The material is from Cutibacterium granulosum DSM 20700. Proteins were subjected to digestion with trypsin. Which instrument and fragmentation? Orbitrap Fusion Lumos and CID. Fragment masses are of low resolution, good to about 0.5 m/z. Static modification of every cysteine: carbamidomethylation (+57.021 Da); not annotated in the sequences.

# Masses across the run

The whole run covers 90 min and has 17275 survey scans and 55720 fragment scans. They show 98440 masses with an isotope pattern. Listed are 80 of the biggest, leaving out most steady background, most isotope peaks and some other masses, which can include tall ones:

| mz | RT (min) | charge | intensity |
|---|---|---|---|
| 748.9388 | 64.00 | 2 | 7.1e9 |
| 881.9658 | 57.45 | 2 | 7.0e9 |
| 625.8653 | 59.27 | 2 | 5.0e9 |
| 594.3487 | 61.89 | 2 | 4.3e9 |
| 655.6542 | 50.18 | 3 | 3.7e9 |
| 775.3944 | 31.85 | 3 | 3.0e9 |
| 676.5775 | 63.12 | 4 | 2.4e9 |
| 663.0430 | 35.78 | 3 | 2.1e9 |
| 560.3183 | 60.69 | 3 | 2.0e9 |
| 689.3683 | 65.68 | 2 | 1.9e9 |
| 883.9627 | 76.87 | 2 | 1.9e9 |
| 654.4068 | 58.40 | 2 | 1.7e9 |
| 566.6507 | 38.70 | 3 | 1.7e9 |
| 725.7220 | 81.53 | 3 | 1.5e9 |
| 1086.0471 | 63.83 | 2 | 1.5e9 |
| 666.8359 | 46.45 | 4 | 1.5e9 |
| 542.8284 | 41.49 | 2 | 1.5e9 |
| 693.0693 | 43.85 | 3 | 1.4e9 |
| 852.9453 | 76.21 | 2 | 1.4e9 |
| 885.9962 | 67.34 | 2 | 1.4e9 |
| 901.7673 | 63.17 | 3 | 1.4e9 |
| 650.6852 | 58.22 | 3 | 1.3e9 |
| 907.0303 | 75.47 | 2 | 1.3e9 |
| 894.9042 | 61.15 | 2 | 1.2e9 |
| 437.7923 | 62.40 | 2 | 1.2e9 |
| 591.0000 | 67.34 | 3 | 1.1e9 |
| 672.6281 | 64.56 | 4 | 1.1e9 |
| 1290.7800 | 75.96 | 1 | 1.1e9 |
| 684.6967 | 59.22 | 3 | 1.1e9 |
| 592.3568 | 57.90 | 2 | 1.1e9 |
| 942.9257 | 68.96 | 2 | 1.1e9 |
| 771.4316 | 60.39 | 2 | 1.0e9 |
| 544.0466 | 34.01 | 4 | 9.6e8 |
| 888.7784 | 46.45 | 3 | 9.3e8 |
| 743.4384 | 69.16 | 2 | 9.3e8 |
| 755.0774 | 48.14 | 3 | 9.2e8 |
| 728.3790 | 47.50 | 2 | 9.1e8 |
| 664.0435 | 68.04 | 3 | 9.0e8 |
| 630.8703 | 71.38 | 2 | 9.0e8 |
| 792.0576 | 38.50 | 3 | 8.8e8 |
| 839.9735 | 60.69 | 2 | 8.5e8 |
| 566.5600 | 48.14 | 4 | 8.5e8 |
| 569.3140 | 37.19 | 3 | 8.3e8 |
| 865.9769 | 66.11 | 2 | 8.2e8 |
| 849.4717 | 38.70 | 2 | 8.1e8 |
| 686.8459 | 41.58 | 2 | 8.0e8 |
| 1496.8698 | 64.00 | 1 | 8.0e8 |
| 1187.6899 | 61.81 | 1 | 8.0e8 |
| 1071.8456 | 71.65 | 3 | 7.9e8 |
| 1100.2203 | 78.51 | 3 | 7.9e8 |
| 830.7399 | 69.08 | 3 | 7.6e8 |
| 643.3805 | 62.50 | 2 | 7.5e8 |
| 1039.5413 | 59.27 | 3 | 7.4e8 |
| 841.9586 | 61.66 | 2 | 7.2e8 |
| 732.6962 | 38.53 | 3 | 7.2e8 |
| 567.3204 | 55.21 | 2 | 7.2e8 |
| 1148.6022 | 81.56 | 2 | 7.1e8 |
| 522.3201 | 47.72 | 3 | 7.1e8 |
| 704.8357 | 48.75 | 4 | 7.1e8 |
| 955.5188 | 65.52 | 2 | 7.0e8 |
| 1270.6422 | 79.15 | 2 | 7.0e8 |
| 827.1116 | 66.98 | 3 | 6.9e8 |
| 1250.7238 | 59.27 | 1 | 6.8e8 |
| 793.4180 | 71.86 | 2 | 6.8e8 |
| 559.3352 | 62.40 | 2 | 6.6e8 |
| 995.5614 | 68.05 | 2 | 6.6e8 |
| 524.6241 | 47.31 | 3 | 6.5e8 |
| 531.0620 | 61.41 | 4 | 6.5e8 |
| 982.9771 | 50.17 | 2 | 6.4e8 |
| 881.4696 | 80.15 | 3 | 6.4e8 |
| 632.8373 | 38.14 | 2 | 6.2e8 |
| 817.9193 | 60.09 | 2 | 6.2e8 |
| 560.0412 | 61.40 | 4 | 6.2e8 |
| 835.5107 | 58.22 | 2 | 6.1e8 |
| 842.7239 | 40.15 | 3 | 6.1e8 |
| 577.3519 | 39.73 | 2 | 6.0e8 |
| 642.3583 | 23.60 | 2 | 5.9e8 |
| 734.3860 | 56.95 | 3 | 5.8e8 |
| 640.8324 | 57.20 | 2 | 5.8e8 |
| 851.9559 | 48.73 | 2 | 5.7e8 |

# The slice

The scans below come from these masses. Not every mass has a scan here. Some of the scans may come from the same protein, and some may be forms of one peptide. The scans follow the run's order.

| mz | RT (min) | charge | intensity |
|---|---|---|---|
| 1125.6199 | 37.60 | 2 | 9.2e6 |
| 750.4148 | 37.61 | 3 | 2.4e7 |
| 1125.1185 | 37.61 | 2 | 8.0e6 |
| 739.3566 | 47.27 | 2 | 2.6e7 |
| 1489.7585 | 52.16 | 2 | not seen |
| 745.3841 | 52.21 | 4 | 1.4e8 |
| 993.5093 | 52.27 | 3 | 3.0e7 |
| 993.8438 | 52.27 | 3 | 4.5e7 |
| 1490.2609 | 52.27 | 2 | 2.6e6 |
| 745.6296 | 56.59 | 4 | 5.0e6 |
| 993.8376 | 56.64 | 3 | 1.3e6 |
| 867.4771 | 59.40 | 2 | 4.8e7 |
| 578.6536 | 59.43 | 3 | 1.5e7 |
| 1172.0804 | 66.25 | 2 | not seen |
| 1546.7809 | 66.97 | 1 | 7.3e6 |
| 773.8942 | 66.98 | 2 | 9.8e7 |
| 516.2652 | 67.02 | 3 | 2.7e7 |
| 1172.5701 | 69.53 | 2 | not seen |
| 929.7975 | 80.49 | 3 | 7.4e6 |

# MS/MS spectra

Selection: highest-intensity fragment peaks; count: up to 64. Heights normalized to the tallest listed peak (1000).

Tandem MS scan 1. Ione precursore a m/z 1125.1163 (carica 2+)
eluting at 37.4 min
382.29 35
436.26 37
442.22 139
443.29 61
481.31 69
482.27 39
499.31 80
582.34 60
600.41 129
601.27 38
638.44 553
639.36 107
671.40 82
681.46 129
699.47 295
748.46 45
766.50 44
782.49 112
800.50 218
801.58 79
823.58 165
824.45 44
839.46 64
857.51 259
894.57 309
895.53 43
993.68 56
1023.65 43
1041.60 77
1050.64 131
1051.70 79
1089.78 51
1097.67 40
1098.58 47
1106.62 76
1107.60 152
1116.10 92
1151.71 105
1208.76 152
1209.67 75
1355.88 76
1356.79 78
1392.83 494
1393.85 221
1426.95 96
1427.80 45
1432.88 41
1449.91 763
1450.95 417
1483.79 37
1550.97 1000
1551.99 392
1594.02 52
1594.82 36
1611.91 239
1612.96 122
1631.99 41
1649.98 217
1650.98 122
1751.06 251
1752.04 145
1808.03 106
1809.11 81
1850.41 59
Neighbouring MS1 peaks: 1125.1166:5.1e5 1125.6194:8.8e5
ID: KAAEVTVTGPSGTGVAGQPVGPIR
How sure: very high, 99%
Other possibilities: none close
Interpreted peaks:
mz,ion
382.29,b4-H2O
442.22,y4
481.31,b5-H2O
499.31,b5
582.34,b6-H2O
600.41,b6
601.27,b6 M+1
638.44,y6
639.36,y6 M+1
671.40,a7
681.46,b7-H2O
699.47,b7
748.46,y7-H2O
766.50,y7
782.49,b8-H2O
800.50,b8
801.58,b8 M+1
823.58,y8
824.45,y8 M+1
839.46,b9-H2O
857.51,b9
894.57,y9
895.53,y9 M+1
993.68,y10
1023.65,b11-H2O
1041.60,b11
1050.64,y11
1051.70,y11 M+1
1098.58,b12
1116.10,prec-H2O 2+
1151.71,y12
1208.76,y13
1209.67,y13 M+1
1355.88,b15
1356.79,b15 M+1
1392.83,y15
1393.85,y15 M+1
1426.95,b16
1427.80,b16 M+1
1432.88,y16-NH3
1449.91,y16
1450.95,y16 M+1
1483.79,b17
1550.97,y17
1551.99,y17 M+1
1594.02,b18-H2O
1611.91,b18
1612.96,b18 M+1
1631.99,y18-H2O
1649.98,y18
1650.98,y18 M+1
1751.06,y19
1752.04,y19 M+1
1808.03,b20
1809.11,b20 M+1

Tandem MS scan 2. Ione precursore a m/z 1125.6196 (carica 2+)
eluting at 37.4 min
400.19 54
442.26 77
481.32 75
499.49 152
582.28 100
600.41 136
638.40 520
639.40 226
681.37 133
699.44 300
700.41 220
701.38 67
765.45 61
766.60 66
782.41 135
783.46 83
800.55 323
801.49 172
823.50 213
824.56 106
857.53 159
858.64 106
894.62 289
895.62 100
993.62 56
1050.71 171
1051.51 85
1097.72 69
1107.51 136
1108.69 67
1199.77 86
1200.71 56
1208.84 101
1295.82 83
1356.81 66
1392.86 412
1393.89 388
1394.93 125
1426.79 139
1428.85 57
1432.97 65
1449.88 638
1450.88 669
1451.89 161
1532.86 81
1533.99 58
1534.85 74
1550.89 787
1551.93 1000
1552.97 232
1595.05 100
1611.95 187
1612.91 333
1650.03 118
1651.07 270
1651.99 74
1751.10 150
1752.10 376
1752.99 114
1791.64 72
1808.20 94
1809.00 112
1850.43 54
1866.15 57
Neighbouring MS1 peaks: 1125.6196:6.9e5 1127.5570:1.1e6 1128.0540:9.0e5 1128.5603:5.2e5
ID: KAAEVTVTGPSGTGVAGQPVGPIR as its M+1 isotope
How sure: very high, 99%
Other possibilities: none close
Interpreted peaks:
mz,ion
400.19,b4
442.26,y4
481.32,b5-H2O
499.49,b5
582.28,b6-H2O
600.41,b6
638.40,y6
639.40,y6 M+1
681.37,b7-H2O
699.44,b7
766.60,y7
782.41,b8-H2O
800.55,b8
801.49,b8 M+1
823.50,y8
824.56,y8 M+1
857.53,b9
858.64,b9 M+1
894.62,y9
895.62,y9 M+1
993.62,y10
1050.71,y11
1199.77,b13
1200.71,b13 M+1
1208.84,y13
1295.82,y14
1392.86,y15
1393.89,y15 M+1
1426.79,b16
1432.97,y16-NH3
1449.88,y16
1450.88,y16 M+1
1532.86,y17-H2O
1550.89,y17
1611.95,b18
1650.03,y18
1751.10,y19

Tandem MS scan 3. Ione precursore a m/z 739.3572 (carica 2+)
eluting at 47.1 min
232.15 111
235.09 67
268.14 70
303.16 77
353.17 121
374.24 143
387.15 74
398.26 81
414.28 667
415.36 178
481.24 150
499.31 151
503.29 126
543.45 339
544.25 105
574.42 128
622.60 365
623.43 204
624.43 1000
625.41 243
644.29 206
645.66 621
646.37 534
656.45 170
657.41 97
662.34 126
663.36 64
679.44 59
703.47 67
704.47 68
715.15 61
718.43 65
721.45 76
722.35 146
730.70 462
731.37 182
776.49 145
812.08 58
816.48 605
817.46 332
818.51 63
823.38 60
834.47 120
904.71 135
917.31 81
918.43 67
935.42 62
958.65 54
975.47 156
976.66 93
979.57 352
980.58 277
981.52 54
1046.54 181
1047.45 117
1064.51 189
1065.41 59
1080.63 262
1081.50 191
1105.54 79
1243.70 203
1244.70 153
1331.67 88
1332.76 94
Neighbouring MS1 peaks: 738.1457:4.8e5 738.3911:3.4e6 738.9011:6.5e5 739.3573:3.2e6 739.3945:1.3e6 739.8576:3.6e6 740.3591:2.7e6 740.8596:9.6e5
ID: YAYTYCIEPGIK
How sure: very high, 99%
Other possibilities: none close
Interpreted peaks:
mz,ion
235.09,b2
398.26,b3
414.28,y4
415.36,y4 M+1
481.24,b4-H2O
499.31,b4
543.45,y5
544.25,y5 M+1
622.60,y10 2+
644.29,b5-H2O
656.45,y6
662.34,b5
663.36,b5 M+1
730.70,prec-H2O 2+
816.48,y7
817.46,y7 M+1
935.42,b7
979.57,y8
980.58,y8 M+1
1046.54,b8-H2O
1047.45,b8-H2O M+1
1064.51,b8
1065.41,b8 M+1
1080.63,y9
1081.50,y9 M+1
1243.70,y10
1244.70,y10 M+1
1331.67,b11

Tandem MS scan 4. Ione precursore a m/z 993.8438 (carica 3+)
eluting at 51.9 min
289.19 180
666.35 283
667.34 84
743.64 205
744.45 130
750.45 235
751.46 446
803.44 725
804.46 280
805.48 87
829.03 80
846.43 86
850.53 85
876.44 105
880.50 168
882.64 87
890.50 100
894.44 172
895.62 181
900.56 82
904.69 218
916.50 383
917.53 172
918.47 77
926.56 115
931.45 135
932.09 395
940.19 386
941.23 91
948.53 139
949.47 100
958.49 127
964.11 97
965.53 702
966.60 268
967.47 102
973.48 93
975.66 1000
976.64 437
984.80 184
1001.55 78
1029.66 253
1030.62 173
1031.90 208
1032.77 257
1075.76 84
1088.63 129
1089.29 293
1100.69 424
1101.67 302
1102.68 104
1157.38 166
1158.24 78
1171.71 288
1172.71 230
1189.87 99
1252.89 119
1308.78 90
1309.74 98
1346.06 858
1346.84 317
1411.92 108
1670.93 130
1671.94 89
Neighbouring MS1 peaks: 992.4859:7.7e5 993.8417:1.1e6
ID: ADSGVSNLTRPEAISATHAALLHYVDNR as its M+1 isotope
How sure: high, 90%
Other possibilities: none close
Interpreted peaks:
mz,ion
289.19,y2
666.35,y5
667.34,y5 M+1
803.44,y6
804.46,y6 M+1
850.53,y23 3+
876.44,y16 2+
895.62,b18-H2O 2+
904.69,b18 2+
916.50,y7
917.53,y7 M+1
940.19,b19 2+
975.66,b20 2+
1001.55,b10
1029.66,y8
1030.62,y8 M+1
1088.63,b22 2+
1100.69,y9
1101.67,y9 M+1
1157.38,b23 2+
1171.71,y10
1172.71,y10 M+1
1308.78,y11
1346.06,b26 2+
1411.92,b14
1670.93,b17
1671.94,b17 M+1

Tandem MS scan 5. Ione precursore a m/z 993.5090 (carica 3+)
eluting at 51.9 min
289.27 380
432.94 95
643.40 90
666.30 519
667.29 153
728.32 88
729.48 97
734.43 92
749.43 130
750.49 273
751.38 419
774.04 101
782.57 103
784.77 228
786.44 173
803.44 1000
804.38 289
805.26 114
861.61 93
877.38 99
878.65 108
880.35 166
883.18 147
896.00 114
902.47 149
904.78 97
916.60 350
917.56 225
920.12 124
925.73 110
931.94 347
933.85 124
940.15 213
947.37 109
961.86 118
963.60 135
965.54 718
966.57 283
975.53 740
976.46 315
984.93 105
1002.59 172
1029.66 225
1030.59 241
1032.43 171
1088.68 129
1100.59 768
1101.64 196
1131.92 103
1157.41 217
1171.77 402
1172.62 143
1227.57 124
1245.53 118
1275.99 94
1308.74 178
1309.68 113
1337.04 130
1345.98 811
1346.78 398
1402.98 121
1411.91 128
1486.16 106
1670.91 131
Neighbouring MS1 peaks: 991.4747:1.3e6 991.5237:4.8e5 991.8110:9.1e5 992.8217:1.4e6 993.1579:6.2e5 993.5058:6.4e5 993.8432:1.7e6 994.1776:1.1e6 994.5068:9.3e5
ID: ADSGVSNLTRPEAISATHAALLHYVDNR
How sure: high, 90%
Other possibilities: none close
Interpreted peaks:
mz,ion
289.27,y2
666.30,y5
667.29,y5 M+1
784.77,y14 2+
786.44,y6-NH3
803.44,y6
804.38,y6 M+1
904.78,b18 2+
916.60,y7
917.56,y7 M+1
931.94,y26 3+
940.15,b19 2+
975.53,b20 2+
1029.66,y8
1032.43,b21 2+
1088.68,b22 2+
1100.59,y9
1101.64,y9 M+1
1157.41,b23 2+
1171.77,y10
1172.62,y10 M+1
1227.57,b12
1308.74,y11
1309.68,y11 M+1
1345.98,b26 2+
1402.98,b27 2+
1411.91,b14
1670.91,b17

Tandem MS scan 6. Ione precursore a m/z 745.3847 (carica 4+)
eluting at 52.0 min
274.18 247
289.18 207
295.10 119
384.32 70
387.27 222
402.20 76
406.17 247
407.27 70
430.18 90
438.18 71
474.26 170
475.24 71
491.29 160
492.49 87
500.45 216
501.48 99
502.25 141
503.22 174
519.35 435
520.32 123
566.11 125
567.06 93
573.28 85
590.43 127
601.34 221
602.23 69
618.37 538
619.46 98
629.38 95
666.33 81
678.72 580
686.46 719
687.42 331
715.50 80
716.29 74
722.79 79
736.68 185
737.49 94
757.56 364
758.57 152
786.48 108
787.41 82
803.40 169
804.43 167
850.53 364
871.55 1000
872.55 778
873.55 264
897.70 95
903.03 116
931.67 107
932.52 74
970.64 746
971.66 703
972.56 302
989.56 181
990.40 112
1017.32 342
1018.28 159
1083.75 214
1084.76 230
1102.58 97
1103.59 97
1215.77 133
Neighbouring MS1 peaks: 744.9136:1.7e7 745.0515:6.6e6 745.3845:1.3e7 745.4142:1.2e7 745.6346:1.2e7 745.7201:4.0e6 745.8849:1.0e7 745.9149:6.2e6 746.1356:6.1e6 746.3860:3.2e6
The same neutral mass as scan 5, in a different charge state and at about the same time. The peaks in common include that scan's y2, y5 and y6.
ID: ADSGVSNLTRPEAISATHAALLHYVDNR
How sure: high, 90%
Other possibilities: none close
Interpreted peaks:
mz,ion
274.18,b3
289.18,y2
387.27,y3-NH3
430.18,b5
503.22,y4
666.33,y5
803.40,y6
850.53,y23 3+
897.70,b26 3+
989.56,y18 2+

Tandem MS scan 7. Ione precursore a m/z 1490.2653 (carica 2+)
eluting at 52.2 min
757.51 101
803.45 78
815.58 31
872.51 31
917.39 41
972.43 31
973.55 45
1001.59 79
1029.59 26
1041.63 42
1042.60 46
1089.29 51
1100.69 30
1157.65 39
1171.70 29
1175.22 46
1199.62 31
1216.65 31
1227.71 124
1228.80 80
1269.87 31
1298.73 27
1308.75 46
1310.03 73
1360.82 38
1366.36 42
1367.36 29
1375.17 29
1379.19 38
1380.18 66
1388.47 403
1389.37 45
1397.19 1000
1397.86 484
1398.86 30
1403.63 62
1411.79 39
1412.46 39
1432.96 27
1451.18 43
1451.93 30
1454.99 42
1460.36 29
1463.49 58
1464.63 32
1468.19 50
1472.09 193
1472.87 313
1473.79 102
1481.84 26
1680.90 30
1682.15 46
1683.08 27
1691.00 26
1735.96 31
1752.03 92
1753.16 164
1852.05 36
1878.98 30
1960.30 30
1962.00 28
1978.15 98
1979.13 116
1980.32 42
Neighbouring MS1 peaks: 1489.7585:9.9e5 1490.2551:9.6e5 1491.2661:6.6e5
ID: ADSGVSNLTRPEAISATHAALLHYVDNR as its M+1 isotope
How sure: high, 90%
Other possibilities: none close
Interpreted peaks:
mz,ion
803.45,y6
973.55,a10
1001.59,b10
1029.59,y8
1100.69,y9
1171.70,y10
1199.62,a12
1227.71,b12
1228.80,b12 M+1
1298.73,b13
1308.75,y11
1397.19,y26 2+
1411.79,b14
1481.84,b15-NH3
1680.90,y15
1752.03,y16
1878.98,b19
1978.15,y18
1979.13,y18 M+1

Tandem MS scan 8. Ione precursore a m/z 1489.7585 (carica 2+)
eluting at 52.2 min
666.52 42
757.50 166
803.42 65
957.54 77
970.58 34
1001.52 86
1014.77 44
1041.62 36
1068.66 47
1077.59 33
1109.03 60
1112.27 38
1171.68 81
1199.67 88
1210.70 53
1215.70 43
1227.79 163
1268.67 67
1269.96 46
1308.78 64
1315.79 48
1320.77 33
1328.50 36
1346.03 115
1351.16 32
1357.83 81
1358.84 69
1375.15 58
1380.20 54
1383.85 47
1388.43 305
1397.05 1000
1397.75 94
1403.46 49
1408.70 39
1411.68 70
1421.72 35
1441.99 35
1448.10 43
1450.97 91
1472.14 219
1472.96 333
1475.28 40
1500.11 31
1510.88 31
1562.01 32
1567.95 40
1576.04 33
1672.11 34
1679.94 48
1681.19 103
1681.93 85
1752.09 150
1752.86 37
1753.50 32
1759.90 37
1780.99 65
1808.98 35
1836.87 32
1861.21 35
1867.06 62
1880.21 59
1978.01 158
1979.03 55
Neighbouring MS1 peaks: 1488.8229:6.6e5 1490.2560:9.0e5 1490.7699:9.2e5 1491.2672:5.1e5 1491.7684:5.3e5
The same neutral mass as scan 5, in a different charge state and at about the same time. Shared peaks include that scan's b12, b14, b26 2+, y5, y6, y10 and y11.
ID: ADSGVSNLTRPEAISATHAALLHYVDNR
How sure: high, 90%
Other possibilities: none close
Interpreted peaks:
mz,ion
666.52,y5
803.42,y6
1001.52,b10
1171.68,y10
1199.67,a12
1210.70,b12-NH3
1227.79,b12
1308.78,y11
1346.03,b26 2+
1383.85,a14
1397.05,y26 2+
1411.68,b14
1567.95,y14
1681.19,y15
1752.09,y16
1978.01,y18
1979.03,y18 M+1

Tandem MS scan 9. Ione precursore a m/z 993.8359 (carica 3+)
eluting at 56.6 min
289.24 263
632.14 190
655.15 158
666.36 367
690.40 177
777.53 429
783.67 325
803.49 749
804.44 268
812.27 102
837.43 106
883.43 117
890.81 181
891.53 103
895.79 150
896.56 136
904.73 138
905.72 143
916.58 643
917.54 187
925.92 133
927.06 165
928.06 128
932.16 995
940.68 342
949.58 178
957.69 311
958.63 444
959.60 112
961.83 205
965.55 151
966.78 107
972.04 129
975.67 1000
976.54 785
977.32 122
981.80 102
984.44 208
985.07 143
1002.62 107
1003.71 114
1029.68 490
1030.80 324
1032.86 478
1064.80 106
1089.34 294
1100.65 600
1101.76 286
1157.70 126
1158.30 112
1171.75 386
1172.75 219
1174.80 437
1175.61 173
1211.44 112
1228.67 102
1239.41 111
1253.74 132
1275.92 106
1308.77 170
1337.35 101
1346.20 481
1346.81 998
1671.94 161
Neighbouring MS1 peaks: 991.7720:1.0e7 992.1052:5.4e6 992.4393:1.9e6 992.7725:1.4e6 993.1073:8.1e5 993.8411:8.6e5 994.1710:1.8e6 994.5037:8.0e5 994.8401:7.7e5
Compared with scan 6, this peptide measures about 0.98 Da heavier. The peaks in common include that scan's y2, y5 and y6.
ID: ADSGVSN[+0.9840]LTRPEAISATHAALLHYVDNR
How sure: high, 85%
Other possibilities: something unlisted - very low, 15%
Interpreted peaks:
mz,ion
289.24,y2
655.15,y11 2+
666.36,y5
783.67,y21 3+
803.49,y6
804.44,y6 M+1
916.58,y7
917.54,y7 M+1
940.68,b19 2+
1002.62,b10
1029.68,y8
1030.80,y8 M+1
1032.86,b21 2+
1089.34,b22 2+
1100.65,y9
1101.76,y9 M+1
1157.70,b23 2+
1171.75,y10
1172.75,y10 M+1
1174.80,y21 2+
1228.67,b12
1239.41,b24 2+
1275.92,y23 2+
1308.77,y11
1337.35,b26-H2O 2+
1346.20,b26 2+
1671.94,b17

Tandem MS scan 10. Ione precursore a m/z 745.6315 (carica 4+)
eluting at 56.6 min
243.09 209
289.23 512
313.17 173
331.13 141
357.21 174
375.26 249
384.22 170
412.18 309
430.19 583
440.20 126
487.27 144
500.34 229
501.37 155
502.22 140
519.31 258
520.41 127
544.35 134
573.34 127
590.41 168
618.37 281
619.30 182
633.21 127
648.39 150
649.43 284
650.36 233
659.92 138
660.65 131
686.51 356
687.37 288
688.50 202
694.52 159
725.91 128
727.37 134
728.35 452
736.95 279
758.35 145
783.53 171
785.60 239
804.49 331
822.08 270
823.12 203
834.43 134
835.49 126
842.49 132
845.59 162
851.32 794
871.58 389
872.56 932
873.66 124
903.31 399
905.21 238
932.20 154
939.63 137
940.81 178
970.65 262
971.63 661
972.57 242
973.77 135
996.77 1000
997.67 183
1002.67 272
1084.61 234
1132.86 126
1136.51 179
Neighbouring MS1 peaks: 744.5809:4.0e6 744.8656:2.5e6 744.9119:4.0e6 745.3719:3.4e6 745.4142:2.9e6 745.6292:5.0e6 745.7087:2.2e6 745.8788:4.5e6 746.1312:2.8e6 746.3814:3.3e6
ID: ADSGVSN[+0.9840]LTRPEAISATHAALLHYVDNR
How sure: low, 55%
Other possibilities: ADSGVSNLTRPEAISATHAALLHYVDNR as its M+1 isotope - very low, 15%; ADSGVSNLTRPEAISATHAALLHYVDN[+0.9840]R - very low, 15%
Interpreted peaks (best match):
mz,ion
289.23,y2
313.17,b4-H2O
331.13,b4
412.18,b5-H2O
430.19,b5
648.39,y5-H2O
727.37,b8-H2O
728.35,b8-NH3
822.08,y22 3+
905.21,b18 2+
1002.67,b10

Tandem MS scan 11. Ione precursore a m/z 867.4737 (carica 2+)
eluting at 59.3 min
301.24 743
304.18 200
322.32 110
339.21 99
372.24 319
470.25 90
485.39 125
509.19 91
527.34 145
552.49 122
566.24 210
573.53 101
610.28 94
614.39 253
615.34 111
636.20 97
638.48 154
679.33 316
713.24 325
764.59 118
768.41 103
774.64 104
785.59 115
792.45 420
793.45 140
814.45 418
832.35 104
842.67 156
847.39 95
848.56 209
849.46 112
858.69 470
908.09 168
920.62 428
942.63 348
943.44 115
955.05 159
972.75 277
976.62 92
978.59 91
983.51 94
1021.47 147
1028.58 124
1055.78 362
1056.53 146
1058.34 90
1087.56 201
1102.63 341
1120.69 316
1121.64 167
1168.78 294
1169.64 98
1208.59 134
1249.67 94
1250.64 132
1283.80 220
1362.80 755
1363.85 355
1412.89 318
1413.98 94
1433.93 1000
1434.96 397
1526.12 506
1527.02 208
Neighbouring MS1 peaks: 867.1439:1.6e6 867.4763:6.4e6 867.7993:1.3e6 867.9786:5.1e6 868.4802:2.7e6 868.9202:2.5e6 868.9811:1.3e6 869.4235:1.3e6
ID: HAIEDLIQTVEIAPGK
How sure: very high, 99%
Other possibilities: none close
Interpreted peaks:
mz,ion
301.24,y3
304.18,b3-H2O
322.32,b3
372.24,y4
485.39,y5
566.24,b5
614.39,y6
615.34,y6 M+1
679.33,b6
713.24,y7
764.59,a7
774.64,b7-H2O
792.45,b7
793.45,b7 M+1
814.45,y8
858.69,prec-H2O 2+
920.62,b8
942.63,y9
943.44,y9 M+1
1021.47,b9
1055.78,y10
1102.63,b10-H2O
1120.69,b10
1121.64,b10 M+1
1168.78,y11
1169.64,y11 M+1
1249.67,b11
1283.80,y12
1362.80,b12
1363.85,b12 M+1
1412.89,y13
1413.98,y13 M+1
1433.93,b13
1434.96,b13 M+1
1526.12,y14
1527.02,y14 M+1

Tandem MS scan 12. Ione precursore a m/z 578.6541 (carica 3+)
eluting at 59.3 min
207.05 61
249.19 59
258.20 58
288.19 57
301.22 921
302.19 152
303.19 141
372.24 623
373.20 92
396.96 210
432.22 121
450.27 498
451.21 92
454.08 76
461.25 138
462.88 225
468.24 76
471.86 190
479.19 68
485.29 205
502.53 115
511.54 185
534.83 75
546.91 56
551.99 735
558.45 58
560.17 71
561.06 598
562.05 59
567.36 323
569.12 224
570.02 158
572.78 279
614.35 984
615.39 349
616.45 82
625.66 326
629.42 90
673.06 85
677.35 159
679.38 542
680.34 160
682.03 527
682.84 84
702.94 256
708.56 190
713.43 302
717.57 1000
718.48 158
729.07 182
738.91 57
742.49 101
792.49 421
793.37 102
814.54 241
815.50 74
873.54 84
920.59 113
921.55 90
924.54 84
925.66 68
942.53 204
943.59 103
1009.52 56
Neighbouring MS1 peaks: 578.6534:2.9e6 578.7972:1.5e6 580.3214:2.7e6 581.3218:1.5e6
Same neutral mass as scan 11, at another charge and at about the same time. Recurring here: scan 11's b8, y3, y4, y5, y6, y7, y8 and y9.
ID: HAIEDLIQTVEIAPGK
How sure: very high, 99%
Other possibilities: none close
Interpreted peaks:
mz,ion
301.22,y3
372.24,y4
373.20,y4 M+1
396.96,b7 2+
462.88,y9-H2O 2+
468.24,y5-NH3
471.86,y9 2+
485.29,y5
502.53,b9-H2O 2+
511.54,b9 2+
551.99,b10-H2O 2+
561.06,b10 2+
572.78,prec-H2O 3+
614.35,y6
615.39,y6 M+1
625.66,b11 2+
673.06,b12-H2O 2+
679.38,b6
680.34,b6 M+1
682.03,b12 2+
708.56,b13-H2O 2+
713.43,y7
717.57,b13 2+
792.49,b7
793.37,b7 M+1
814.54,y8
815.50,y8 M+1
920.59,b8
924.54,y9-H2O
942.53,y9
943.59,y9 M+1

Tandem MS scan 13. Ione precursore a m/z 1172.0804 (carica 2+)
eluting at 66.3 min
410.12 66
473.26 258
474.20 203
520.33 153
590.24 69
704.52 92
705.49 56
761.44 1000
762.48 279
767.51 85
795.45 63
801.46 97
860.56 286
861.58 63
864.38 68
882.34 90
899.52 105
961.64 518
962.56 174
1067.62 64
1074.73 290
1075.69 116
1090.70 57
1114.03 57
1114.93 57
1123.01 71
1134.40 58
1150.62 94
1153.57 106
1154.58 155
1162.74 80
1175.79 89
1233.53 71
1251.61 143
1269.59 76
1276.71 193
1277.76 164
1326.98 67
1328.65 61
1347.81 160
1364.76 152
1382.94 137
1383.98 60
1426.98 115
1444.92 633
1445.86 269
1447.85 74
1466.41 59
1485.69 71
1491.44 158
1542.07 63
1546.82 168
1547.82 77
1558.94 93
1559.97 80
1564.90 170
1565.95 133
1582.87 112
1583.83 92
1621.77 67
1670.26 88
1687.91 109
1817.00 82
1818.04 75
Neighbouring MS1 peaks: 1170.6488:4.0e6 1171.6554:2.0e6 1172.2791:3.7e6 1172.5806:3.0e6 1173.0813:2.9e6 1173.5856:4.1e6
ID: YYTVEENPATTLTVGNWSGLK
How sure: very high, 99%
Other possibilities: none close
Interpreted peaks:
mz,ion
704.52,y6
761.44,y7
762.48,y7 M+1
767.51,b6-H2O
860.56,y8
861.58,y8 M+1
882.34,b7-NH3
899.52,b7
961.64,y9
962.56,y9 M+1
1067.62,b9
1074.73,y10
1075.69,y10 M+1
1090.70,y20 2+
1150.62,b10-H2O
1175.79,y11
1251.61,b11-H2O
1269.59,b11
1276.71,y12
1277.76,y12 M+1
1347.81,y13
1364.76,b12-H2O
1444.92,y14
1445.86,y14 M+1
1558.94,y15
1559.97,y15 M+1
1564.90,b14-H2O
1565.95,b14-H2O M+1
1582.87,b14
1583.83,b14 M+1
1621.77,b15-H2O
1687.91,y16
1817.00,y17
1818.04,y17 M+1

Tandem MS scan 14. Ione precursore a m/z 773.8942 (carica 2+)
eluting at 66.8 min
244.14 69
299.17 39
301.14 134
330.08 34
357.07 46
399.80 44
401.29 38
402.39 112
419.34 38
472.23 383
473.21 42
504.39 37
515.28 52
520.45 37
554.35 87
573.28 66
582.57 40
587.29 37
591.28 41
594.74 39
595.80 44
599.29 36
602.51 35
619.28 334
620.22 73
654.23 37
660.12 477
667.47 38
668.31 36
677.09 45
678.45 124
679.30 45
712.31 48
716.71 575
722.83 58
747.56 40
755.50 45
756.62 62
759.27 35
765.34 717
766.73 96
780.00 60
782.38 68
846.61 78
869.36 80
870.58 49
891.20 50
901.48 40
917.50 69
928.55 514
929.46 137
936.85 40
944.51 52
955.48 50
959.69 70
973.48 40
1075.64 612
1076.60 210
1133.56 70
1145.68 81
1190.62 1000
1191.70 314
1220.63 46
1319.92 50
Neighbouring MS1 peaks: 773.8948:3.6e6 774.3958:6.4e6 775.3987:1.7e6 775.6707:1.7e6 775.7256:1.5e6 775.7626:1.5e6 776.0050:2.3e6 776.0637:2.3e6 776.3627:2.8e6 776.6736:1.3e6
ID: DLKDFYSYLTGPK
How sure: very high, 99%
Other possibilities: none close
Interpreted peaks:
mz,ion
244.14,y2
301.14,y3
357.07,b3
402.39,y4
472.23,b4
473.21,b4 M+1
515.28,y5
591.28,a5
595.80,y10 2+
619.28,b5
620.22,b5 M+1
660.12,y11 2+
678.45,y6
679.30,y6 M+1
716.71,y12 2+
782.38,b6
869.36,b7
928.55,y8
929.46,y8 M+1
1075.64,y9
1076.60,y9 M+1
1145.68,b9
1190.62,y10
1191.70,y10 M+1

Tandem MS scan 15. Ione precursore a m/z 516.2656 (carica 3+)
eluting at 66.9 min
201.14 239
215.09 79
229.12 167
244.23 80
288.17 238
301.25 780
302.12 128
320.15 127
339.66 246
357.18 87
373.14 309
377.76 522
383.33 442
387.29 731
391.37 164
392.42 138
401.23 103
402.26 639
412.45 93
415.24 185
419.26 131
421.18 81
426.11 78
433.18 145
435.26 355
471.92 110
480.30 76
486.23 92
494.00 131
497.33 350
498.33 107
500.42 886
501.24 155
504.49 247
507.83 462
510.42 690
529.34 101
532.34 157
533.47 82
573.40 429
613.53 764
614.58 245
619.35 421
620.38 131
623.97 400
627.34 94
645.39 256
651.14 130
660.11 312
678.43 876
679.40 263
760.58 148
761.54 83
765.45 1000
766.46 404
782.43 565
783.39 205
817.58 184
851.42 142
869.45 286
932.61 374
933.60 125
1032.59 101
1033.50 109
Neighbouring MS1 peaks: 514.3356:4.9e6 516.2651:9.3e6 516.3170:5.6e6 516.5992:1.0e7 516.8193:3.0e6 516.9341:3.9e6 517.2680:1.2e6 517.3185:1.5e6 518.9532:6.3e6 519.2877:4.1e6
Same neutral mass as scan 14, in a different charge state and at about the same time. Shared peaks include that scan's b5, b6, b7, y2, y3, y4, y6 and y11 2+.
ID: DLKDFYSYLTGPK
How sure: very high, 99%
Other possibilities: none close
Interpreted peaks:
mz,ion
201.14,a2
229.12,b2
244.23,y2
301.25,y3
339.66,y6 2+
357.18,b3
383.33,y7 2+
402.26,y4
426.11,b7-H2O 2+
435.26,b7 2+
510.42,prec-H2O 3+
529.34,y9-H2O 2+
573.40,b9 2+
619.35,b5
620.38,b5 M+1
623.97,b10 2+
660.11,y11 2+
678.43,y6
679.40,y6 M+1
765.45,y7
766.46,y7 M+1
782.43,b6
783.39,b6 M+1
851.42,b7-H2O
869.45,b7
1032.59,b8

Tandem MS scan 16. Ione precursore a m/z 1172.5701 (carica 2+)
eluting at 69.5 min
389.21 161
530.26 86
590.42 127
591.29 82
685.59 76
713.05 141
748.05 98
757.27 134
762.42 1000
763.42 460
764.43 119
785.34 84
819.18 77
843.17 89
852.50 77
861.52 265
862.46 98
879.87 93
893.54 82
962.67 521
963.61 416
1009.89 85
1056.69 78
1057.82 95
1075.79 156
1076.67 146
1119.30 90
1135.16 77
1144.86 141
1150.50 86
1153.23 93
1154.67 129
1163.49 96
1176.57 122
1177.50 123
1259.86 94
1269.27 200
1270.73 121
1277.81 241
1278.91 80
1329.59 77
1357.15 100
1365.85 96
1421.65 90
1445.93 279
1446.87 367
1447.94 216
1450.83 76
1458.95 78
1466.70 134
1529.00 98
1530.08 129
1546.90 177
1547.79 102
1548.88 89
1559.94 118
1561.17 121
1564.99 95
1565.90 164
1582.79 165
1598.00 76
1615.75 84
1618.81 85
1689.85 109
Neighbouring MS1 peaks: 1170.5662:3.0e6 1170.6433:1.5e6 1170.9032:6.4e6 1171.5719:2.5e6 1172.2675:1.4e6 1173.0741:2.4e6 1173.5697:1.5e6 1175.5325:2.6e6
ID: YYTVEENPATTLTVGN[+0.9840]WSGLK
How sure: high, 90%
Other possibilities: none close
Interpreted peaks:
mz,ion
590.42,y5
757.27,a6
762.42,y7
763.42,y7 M+1
785.34,b6
861.52,y8
862.46,y8 M+1
962.67,y9
1009.89,y19 2+
1075.79,y10
1150.50,b10-H2O
1163.49,prec-H2O 2+
1176.57,y11
1277.81,y12
1278.91,y12 M+1
1445.93,y14
1466.70,b13-NH3
1559.94,y15
1565.90,b14-NH3
1582.79,b14

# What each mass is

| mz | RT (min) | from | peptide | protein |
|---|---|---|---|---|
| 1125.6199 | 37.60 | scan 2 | KAAEVTVTGPSGTGVAGQPVGPIR as its M+1 isotope | Thioester domain-containing protein (A0A9X5LSJ6) |
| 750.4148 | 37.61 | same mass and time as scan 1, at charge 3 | KAAEVTVTGPSGTGVAGQPVGPIR | Thioester domain-containing protein (A0A9X5LSJ6) |
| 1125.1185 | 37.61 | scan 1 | KAAEVTVTGPSGTGVAGQPVGPIR | Thioester domain-containing protein (A0A9X5LSJ6) |
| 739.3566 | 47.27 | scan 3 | YAYTYCIEPGIK | Thioester domain-containing protein (A0A9X5LSJ6) |
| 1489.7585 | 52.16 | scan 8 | ADSGVSNLTRPEAISATHAALLHYVDNR | Thioester domain-containing protein (A0A9X5LSJ6) |
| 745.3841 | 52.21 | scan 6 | ADSGVSNLTRPEAISATHAALLHYVDNR | Thioester domain-containing protein (A0A9X5LSJ6) |
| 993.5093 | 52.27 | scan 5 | ADSGVSNLTRPEAISATHAALLHYVDNR | Thioester domain-containing protein (A0A9X5LSJ6) |
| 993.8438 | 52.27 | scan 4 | ADSGVSNLTRPEAISATHAALLHYVDNR as its M+1 isotope | Thioester domain-containing protein (A0A9X5LSJ6) |
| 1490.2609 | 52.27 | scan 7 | ADSGVSNLTRPEAISATHAALLHYVDNR as its M+1 isotope | Thioester domain-containing protein (A0A9X5LSJ6) |
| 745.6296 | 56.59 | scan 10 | ADSGVSN[+0.9840]LTRPEAISATHAALLHYVDNR (uncertain) | Thioester domain-containing protein (A0A9X5LSJ6) |
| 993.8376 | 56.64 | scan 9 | ADSGVSN[+0.9840]LTRPEAISATHAALLHYVDNR | Thioester domain-containing protein (A0A9X5LSJ6) |
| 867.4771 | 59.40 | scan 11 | HAIEDLIQTVEIAPGK | Thioester domain-containing protein (A0A9X5LSJ6) |
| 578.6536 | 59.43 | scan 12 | HAIEDLIQTVEIAPGK | Thioester domain-containing protein (A0A9X5LSJ6) |
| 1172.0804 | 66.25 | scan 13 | YYTVEENPATTLTVGNWSGLK | Thioester domain-containing protein (A0A9X5LSJ6) |
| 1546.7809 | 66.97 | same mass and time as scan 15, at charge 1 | DLKDFYSYLTGPK | Thioester domain-containing protein (A0A9X5LSJ6) |
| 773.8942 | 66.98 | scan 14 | DLKDFYSYLTGPK | Thioester domain-containing protein (A0A9X5LSJ6) |
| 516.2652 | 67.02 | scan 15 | DLKDFYSYLTGPK | Thioester domain-containing protein (A0A9X5LSJ6) |
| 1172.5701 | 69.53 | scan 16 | YYTVEENPATTLTVGN[+0.9840]WSGLK | Thioester domain-containing protein (A0A9X5LSJ6) |
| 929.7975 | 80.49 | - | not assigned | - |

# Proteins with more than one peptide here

- Scans 1, 2, 3, 4, 5, 6, 7, 8, 9, 10, 11, 12, 13, 14, 15 and 16: 6 peptides of Thioester domain-containing protein (L860_08350, A0A9X5LSJ6). These scans cover residues 81-129, 167-194, 219-231 and 243-266 of its 417 residues.